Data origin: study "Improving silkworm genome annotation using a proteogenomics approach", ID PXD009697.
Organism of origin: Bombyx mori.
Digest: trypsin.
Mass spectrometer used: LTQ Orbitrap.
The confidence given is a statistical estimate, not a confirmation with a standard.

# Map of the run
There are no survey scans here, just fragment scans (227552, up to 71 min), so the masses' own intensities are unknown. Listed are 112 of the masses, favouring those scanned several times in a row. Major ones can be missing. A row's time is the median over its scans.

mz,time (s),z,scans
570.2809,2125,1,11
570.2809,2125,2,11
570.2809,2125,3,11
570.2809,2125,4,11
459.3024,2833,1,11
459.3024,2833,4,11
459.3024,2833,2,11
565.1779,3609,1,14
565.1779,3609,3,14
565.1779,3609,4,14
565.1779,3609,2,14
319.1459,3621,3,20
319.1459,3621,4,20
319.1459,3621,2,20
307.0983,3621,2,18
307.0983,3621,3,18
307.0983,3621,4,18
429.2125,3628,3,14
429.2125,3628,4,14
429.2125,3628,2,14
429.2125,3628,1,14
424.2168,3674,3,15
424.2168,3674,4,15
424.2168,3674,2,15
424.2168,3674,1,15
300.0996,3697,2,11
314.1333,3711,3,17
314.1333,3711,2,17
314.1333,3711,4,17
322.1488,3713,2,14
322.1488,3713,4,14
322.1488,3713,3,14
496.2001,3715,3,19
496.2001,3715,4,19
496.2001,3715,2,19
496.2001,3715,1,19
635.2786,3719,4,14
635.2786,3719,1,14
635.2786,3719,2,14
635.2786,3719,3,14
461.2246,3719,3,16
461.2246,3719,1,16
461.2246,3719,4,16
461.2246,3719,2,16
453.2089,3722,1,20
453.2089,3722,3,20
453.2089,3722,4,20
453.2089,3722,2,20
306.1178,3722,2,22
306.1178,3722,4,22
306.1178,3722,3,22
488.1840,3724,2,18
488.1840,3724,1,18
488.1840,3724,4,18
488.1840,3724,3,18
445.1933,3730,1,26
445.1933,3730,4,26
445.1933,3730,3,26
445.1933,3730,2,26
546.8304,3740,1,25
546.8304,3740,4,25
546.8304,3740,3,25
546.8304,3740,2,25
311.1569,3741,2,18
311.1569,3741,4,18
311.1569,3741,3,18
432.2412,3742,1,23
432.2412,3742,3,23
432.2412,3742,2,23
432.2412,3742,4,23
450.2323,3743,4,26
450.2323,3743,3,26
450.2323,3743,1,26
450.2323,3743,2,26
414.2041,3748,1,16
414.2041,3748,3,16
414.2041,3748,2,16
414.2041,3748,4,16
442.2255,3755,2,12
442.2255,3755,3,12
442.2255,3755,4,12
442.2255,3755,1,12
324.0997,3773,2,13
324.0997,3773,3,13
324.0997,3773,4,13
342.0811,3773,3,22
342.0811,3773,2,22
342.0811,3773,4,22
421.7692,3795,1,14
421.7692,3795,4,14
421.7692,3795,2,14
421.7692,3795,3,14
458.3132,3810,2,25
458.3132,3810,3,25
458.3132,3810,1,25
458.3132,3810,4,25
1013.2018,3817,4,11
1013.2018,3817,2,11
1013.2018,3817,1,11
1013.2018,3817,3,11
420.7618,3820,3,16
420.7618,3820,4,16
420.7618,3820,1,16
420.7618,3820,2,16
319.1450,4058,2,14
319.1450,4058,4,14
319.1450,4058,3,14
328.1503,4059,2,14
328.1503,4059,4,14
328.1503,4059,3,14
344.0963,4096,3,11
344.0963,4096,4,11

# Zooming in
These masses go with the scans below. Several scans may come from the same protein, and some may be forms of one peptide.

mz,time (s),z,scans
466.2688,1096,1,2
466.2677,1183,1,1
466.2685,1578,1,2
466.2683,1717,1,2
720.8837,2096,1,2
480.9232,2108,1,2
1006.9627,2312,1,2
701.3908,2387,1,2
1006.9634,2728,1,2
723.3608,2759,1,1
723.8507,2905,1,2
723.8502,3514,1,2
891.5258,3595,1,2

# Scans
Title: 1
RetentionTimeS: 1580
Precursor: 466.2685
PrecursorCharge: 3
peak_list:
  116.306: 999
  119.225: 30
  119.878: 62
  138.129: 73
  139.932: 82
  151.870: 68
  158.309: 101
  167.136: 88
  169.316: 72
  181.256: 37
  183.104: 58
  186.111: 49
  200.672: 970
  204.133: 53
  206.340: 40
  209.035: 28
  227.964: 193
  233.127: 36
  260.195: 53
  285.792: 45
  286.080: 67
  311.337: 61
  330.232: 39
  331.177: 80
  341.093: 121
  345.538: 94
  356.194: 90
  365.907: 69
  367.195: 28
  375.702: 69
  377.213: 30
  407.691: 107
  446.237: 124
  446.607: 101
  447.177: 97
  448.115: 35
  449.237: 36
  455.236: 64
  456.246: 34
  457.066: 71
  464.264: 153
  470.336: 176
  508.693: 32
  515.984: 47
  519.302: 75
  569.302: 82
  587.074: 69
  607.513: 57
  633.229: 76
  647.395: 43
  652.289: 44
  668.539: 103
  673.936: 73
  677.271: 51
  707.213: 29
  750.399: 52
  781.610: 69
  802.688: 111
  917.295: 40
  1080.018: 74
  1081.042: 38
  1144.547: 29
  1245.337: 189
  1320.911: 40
Match: no reliable match

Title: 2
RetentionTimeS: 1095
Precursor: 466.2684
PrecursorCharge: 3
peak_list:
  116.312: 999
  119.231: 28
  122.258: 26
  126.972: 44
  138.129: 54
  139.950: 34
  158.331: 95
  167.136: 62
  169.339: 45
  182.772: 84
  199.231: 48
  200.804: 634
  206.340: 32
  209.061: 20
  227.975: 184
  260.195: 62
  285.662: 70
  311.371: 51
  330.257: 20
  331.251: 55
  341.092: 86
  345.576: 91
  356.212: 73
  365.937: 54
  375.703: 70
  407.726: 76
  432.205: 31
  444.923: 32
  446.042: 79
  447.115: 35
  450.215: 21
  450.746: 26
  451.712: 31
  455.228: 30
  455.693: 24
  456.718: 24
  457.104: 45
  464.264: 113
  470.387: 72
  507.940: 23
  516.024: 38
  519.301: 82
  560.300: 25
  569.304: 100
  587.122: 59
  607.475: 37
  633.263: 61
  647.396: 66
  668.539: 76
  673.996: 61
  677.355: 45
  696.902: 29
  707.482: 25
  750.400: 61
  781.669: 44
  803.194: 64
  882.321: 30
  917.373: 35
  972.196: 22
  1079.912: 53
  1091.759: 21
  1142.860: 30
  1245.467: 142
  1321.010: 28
Match: unknown

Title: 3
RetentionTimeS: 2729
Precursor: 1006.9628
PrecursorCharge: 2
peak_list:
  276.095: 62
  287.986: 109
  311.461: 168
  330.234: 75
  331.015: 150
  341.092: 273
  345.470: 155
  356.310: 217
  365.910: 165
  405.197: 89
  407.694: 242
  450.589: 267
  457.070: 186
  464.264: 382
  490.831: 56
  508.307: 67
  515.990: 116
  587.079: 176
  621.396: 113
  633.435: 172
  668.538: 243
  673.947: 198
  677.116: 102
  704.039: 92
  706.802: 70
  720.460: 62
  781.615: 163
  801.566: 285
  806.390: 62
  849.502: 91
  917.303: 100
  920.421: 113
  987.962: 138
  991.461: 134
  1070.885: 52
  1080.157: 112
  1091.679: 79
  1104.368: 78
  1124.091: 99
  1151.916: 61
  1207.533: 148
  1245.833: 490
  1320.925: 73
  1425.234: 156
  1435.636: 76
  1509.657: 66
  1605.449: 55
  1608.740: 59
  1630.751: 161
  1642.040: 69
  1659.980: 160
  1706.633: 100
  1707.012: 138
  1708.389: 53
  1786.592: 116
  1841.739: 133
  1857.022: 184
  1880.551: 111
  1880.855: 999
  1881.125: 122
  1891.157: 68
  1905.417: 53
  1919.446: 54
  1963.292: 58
Match: YIQ(deam)ATDLSEASQ(deam)EAVEEK
Estimated confidence: 0.75
Other contenders: something unlisted, 0.25
Source protein: Actin-depolymerizing factor 1 (100101180, Q1HPP5), if the peptide is right
Fragment annotation: 405.197 y3, 920.421 y8, 991.461 y9, 1207.533 y11, 1435.636 y13, 806.390 b7, 1509.657 b14, 1608.740 b15

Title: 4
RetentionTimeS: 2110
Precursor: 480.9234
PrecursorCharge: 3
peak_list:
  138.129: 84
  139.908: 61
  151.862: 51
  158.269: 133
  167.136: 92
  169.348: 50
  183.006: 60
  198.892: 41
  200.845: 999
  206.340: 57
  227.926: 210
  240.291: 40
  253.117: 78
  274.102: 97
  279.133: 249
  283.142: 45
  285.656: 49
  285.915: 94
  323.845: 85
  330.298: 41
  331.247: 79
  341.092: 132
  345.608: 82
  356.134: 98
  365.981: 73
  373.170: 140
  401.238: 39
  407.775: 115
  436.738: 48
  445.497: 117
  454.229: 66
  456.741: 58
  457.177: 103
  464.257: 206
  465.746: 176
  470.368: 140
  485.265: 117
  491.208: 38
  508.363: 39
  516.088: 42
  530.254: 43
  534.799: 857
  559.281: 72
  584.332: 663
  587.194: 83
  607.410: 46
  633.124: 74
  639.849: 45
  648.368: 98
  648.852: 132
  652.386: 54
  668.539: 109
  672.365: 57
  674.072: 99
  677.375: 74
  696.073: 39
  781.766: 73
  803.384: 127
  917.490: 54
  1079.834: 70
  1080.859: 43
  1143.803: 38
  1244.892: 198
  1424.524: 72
Match: SGQ(deam)VVPGYGHAVLR
Estimated confidence: 0.99
Source protein: Citrate synthase (101737646, A0A8R1WJA5)
Fragment annotation: 652.386 y6, 436.738 y8++, 485.265 y9++, 534.799 y10++, 584.332 y11++, 648.852 y12++, 274.102 b3, 373.170 b4, 454.229 b5-H2O

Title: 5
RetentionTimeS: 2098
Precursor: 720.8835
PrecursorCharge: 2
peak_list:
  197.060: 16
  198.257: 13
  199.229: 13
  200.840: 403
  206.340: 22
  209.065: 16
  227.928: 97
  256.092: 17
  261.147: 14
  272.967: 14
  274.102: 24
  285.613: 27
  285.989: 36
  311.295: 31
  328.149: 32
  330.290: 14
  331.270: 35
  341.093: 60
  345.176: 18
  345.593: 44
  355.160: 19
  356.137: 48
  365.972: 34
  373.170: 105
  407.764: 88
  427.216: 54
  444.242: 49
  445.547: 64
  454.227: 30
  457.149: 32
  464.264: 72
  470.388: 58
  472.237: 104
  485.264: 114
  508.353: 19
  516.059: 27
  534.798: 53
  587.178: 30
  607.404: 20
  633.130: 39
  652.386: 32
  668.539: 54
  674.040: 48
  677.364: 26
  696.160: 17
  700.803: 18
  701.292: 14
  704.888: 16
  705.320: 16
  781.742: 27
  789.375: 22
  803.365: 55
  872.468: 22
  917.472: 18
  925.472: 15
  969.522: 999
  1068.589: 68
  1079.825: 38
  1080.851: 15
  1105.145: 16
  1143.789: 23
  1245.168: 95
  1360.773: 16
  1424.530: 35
The same neutral mass as scan 4, at another charge and at about the same time. The peaks in common include scan 4's b3, b4, y6, y9++ and y10++.
Match: SGQ(deam)VVPGYGHAVLR
Estimated confidence: 0.85
Other contenders: something unlisted, 0.15
Source protein: Citrate synthase (101737646, A0A8R1WJA5)
Fragment annotation: 652.386 y6, 872.468 y8, 969.522 y9, 485.264 y9++, 1068.589 y10, 534.798 y10++, 677.364 y13++, 274.102 b3, 373.170 b4, 472.237 b5, 789.375 b8, 256.092 b3-H2O, 355.160 b4-H2O, 454.227 b5-H2O, 345.176 a4, 444.242 a5

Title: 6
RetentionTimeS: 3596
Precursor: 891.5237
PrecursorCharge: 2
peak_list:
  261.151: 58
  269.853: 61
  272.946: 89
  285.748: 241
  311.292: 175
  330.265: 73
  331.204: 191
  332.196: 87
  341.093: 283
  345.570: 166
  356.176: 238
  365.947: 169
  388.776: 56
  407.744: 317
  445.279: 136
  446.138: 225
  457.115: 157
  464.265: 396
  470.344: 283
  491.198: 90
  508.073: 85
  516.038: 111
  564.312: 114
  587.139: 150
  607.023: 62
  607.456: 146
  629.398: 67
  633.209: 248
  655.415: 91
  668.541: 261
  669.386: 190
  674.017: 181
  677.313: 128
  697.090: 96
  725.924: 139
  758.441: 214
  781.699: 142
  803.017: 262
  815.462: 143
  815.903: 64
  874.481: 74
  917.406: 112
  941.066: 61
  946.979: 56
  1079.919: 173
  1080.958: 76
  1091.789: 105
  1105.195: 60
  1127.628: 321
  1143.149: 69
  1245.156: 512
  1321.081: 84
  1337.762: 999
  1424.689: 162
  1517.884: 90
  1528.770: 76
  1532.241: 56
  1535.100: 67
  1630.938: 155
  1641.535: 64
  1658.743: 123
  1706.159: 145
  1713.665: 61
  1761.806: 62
Match: ALFIPLPGVTADDIIVK
Estimated confidence: 0.75
Other contenders: something unlisted, 0.25
Source protein: Uncharacterized protein (101744296, A0A8R2AY27), if the peptide is right
Fragment annotation: 874.481 y8, 1127.628 y11, 564.312 y11++, 1337.762 y13, 669.386 y13++, 725.924 y14++, 332.196 b3, 445.279 b4, 655.415 b6

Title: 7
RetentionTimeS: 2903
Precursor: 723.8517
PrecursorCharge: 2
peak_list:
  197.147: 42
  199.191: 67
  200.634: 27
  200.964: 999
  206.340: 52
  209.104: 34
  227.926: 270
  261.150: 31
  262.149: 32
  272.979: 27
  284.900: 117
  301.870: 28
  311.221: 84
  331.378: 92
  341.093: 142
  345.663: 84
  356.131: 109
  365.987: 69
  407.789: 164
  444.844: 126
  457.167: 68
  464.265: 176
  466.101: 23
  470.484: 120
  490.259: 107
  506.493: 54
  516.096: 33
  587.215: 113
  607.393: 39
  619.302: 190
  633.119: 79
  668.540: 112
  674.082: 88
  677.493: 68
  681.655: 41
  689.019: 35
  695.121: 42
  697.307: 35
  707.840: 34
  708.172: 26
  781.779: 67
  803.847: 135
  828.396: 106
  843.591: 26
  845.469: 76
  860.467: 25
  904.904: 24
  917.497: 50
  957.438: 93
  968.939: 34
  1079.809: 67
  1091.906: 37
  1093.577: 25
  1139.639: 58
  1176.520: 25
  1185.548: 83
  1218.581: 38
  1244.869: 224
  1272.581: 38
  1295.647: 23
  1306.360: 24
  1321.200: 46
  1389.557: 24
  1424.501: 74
Match: DIN(deam)EQ(deam)LIEDLSR
Estimated confidence: 0.60
Other contenders: something unlisted, 0.40
Source protein: Uncharacterized protein (101744296, A0A8R2AY27), if the peptide is right
Fragment annotation: 262.149 y2, 490.259 y4, 619.302 y5, 845.469 y7, 1218.581 y10, 828.396 b7, 957.438 b8, 1185.548 b10, 1272.581 b11, 697.307 b6-H2O

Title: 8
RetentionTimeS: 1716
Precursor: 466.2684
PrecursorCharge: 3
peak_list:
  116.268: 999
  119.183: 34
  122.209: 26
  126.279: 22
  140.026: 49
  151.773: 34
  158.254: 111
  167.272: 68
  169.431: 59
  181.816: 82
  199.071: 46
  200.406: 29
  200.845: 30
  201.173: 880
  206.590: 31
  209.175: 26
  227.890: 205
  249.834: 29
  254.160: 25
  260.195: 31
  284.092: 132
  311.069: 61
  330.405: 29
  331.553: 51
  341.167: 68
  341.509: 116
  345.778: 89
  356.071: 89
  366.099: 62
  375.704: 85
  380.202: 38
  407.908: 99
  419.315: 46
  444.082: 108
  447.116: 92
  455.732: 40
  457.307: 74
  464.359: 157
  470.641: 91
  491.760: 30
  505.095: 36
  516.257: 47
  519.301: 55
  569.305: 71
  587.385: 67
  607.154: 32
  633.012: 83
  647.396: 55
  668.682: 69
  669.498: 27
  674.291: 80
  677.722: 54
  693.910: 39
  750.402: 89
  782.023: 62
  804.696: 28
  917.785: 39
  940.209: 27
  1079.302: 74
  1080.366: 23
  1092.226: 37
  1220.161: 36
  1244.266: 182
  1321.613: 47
Match: RPPPAKPYTEIK
Estimated confidence: 0.30
Other contenders: something unlisted, 0.70
Source protein: Uncharacterized protein (101744296, A0A8R2AY27), if the peptide is right
Fragment annotation: 260.195 y2, 750.402 y6, 375.704 y6++, 254.160 b2, 519.301 b5, 647.396 b6, 569.305 b10++

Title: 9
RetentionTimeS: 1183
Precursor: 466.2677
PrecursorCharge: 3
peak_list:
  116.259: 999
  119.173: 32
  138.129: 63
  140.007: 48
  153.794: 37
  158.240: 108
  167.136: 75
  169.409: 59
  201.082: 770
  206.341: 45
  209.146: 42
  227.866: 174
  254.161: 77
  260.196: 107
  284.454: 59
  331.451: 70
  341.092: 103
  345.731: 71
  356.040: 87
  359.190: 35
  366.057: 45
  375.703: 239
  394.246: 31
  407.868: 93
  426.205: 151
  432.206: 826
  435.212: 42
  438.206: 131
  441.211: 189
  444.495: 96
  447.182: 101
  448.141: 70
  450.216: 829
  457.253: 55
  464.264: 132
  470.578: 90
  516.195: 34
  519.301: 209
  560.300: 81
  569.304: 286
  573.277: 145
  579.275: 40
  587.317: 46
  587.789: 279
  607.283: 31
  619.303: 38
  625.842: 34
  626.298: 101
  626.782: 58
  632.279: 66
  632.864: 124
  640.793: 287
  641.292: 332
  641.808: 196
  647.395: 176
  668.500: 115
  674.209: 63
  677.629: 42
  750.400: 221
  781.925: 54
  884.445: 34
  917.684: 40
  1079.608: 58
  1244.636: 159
Match: RPPPAKPYTEIK
Estimated confidence: 0.50
Other contenders: something unlisted, 0.50
Source protein: Uncharacterized protein (101744296, A0A8R2AY27), if the peptide is right
Fragment annotation: 260.196 y2, 750.400 y6, 375.703 y6++, 254.161 b2, 519.301 b5, 647.395 b6, 569.304 b10++, 625.842 b11++, 560.300 b10-H2O++

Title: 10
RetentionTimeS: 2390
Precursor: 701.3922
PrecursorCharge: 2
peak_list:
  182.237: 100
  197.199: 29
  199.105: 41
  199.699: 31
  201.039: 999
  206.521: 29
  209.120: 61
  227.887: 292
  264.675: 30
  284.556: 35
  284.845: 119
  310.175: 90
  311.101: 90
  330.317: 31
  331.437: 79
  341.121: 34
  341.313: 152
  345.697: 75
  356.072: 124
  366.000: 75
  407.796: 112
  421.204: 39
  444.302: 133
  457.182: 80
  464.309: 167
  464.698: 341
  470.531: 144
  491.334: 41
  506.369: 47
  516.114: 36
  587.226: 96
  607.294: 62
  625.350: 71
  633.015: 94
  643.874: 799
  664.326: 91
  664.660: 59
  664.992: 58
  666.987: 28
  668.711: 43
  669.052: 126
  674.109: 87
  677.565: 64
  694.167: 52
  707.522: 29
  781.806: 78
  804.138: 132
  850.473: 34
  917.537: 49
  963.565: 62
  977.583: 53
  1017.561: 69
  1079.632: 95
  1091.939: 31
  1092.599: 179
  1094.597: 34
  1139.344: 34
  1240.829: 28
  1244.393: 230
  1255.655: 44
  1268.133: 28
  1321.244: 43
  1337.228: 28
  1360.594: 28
Match: DIRPAPSLIEYK
Estimated confidence: 0.60
Other contenders: something unlisted, 0.40
Source protein: Uncharacterized protein (A0A8R2QU40), if the peptide is right
Fragment annotation: 310.175 y2, 1017.561 y9, 643.874 y11++, 850.473 b8, 963.565 b9, 1092.599 b10, 1255.655 b11, 421.204 y3-H2O

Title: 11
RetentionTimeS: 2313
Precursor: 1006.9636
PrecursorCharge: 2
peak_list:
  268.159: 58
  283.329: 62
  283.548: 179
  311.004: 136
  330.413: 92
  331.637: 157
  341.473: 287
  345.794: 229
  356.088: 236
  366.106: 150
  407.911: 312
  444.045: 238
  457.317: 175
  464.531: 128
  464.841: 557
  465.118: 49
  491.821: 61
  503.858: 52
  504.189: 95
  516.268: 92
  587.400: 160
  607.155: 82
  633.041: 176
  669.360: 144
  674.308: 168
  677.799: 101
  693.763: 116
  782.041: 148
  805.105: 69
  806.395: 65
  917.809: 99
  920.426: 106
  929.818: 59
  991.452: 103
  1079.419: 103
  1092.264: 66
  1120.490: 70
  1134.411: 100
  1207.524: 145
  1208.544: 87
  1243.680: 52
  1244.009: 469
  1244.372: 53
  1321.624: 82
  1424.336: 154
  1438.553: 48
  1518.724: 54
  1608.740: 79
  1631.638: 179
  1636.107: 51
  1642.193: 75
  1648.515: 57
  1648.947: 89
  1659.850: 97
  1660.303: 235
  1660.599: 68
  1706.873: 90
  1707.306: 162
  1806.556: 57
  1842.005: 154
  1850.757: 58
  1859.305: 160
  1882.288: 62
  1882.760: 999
Match: YIQATDLSEASQ(deam)EAVEEK isolated at M+1
Estimated confidence: 0.30
Other contenders: YIQ(deam)ATDLSEASQ(deam)EAVEEK, 0.25; something unlisted, 0.45
The extra dalton could be deamidation or an isotope peak.
Source protein: Actin-depolymerizing factor 1 (100101180, Q1HPP5), if the peptide is right
Fragment annotation (best match): 920.426 y8, 991.452 y9, 1120.490 y10, 1207.524 y11, 674.308 b6-H2O

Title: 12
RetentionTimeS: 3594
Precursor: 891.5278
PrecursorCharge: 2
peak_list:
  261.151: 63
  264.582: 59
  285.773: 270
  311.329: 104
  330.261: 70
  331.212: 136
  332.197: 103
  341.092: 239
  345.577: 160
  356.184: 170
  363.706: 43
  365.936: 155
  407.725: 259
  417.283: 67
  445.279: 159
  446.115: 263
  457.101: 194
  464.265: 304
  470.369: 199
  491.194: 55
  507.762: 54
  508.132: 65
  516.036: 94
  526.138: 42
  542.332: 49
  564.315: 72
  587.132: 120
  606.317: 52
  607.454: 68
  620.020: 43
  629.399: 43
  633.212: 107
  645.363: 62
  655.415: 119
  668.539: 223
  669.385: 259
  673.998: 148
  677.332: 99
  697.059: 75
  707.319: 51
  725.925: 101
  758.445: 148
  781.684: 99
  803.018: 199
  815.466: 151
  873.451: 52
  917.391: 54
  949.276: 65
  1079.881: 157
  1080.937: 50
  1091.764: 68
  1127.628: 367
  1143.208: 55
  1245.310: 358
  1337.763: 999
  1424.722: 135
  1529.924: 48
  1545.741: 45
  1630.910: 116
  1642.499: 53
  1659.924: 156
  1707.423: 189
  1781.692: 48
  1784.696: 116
Match: ALFIPLPGVTADDIIVK
Estimated confidence: 0.70
Other contenders: something unlisted, 0.30
Source protein: Uncharacterized protein (101744296, A0A8R2AY27), if the peptide is right
Fragment annotation: 1127.628 y11, 564.315 y11++, 1337.763 y13, 669.385 y13++, 725.925 y14++, 332.197 b3, 445.279 b4, 542.332 b5, 655.415 b6, 417.283 a4

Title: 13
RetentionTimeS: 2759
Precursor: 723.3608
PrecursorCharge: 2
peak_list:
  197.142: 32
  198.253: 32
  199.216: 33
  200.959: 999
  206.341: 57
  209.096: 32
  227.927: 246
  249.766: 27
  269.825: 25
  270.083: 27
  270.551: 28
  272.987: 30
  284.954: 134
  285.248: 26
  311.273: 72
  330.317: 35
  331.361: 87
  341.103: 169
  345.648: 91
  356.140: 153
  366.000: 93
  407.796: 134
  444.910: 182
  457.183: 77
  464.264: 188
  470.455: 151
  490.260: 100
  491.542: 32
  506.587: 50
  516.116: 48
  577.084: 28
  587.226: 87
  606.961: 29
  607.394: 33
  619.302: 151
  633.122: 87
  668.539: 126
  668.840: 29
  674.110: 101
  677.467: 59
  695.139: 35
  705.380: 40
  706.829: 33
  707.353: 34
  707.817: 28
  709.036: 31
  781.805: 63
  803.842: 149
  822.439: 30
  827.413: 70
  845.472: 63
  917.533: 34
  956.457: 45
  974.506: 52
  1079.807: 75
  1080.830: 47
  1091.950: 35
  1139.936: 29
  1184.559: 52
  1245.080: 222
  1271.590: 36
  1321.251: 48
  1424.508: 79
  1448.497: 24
Match: DINEQ(deam)LIEDLSR
Estimated confidence: 0.60
Other contenders: something unlisted, 0.40
Source protein: Uncharacterized protein (101744296, A0A8R2AY27), if the peptide is right
Fragment annotation: 490.260 y4, 619.302 y5, 845.472 y7, 974.506 y8, 827.413 b7, 956.457 b8, 1184.559 b10, 1271.590 b11

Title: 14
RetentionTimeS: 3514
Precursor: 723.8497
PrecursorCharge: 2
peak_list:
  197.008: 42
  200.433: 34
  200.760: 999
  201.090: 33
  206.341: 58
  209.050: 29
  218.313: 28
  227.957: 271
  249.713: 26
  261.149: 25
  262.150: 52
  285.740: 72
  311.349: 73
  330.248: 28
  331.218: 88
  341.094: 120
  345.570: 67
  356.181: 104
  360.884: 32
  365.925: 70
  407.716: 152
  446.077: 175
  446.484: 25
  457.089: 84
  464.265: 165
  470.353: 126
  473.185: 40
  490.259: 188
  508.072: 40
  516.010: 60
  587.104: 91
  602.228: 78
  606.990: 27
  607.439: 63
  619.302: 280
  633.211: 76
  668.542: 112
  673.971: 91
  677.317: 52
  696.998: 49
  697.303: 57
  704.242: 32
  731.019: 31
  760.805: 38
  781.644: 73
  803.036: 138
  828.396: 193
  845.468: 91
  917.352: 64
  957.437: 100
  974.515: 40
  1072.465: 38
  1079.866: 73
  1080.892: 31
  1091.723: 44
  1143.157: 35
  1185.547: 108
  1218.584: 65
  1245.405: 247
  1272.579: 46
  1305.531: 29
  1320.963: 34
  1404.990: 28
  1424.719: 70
Match: DIN(deam)EQ(deam)LIEDLSR
Estimated confidence: 0.98
Source protein: Uncharacterized protein (101744296, A0A8R2AY27)
Fragment annotation: 262.150 y2, 490.259 y4, 619.302 y5, 845.468 y7, 974.515 y8, 1218.584 y10, 473.185 b4, 602.228 b5, 828.396 b7, 957.437 b8, 1072.465 b9, 1185.547 b10, 1272.579 b11, 697.303 b6-H2O

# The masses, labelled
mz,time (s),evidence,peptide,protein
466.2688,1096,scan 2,unknown,-
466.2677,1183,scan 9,RPPPAKPYTEIK (only a guess),"Uncharacterized protein (A0A8R2AY27), if the peptide is right"
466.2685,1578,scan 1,unknown,-
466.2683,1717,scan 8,RPPPAKPYTEIK (only a guess),"Uncharacterized protein (A0A8R2AY27), if the peptide is right"
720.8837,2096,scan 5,SGQ(deam)VVPGYGHAVLR,Citrate synthase (A0A8R1WJA5)
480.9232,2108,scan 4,SGQ(deam)VVPGYGHAVLR,Citrate synthase (A0A8R1WJA5)
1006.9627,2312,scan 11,YIQATDLSEASQ(deam)EAVEEK isolated at M+1 (only a guess),"Actin-depolymerizing factor 1 (Q1HPP5), if the peptide is right"
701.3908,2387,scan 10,DIRPAPSLIEYK (uncertain),"Uncharacterized protein (A0A8R2QU40), if the peptide is right"
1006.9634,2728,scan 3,YIQ(deam)ATDLSEASQ(deam)EAVEEK (uncertain),"Actin-depolymerizing factor 1 (Q1HPP5), if the peptide is right"
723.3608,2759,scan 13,DINEQ(deam)LIEDLSR (uncertain),"Uncharacterized protein (A0A8R2AY27), if the peptide is right"
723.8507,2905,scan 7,DIN(deam)EQ(deam)LIEDLSR (uncertain),"Uncharacterized protein (A0A8R2AY27), if the peptide is right"
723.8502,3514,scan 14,DIN(deam)EQ(deam)LIEDLSR,Uncharacterized protein (A0A8R2AY27)
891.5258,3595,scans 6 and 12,ALFIPLPGVTADDIIVK (uncertain),"Uncharacterized protein (A0A8R2AY27), if the peptide is right"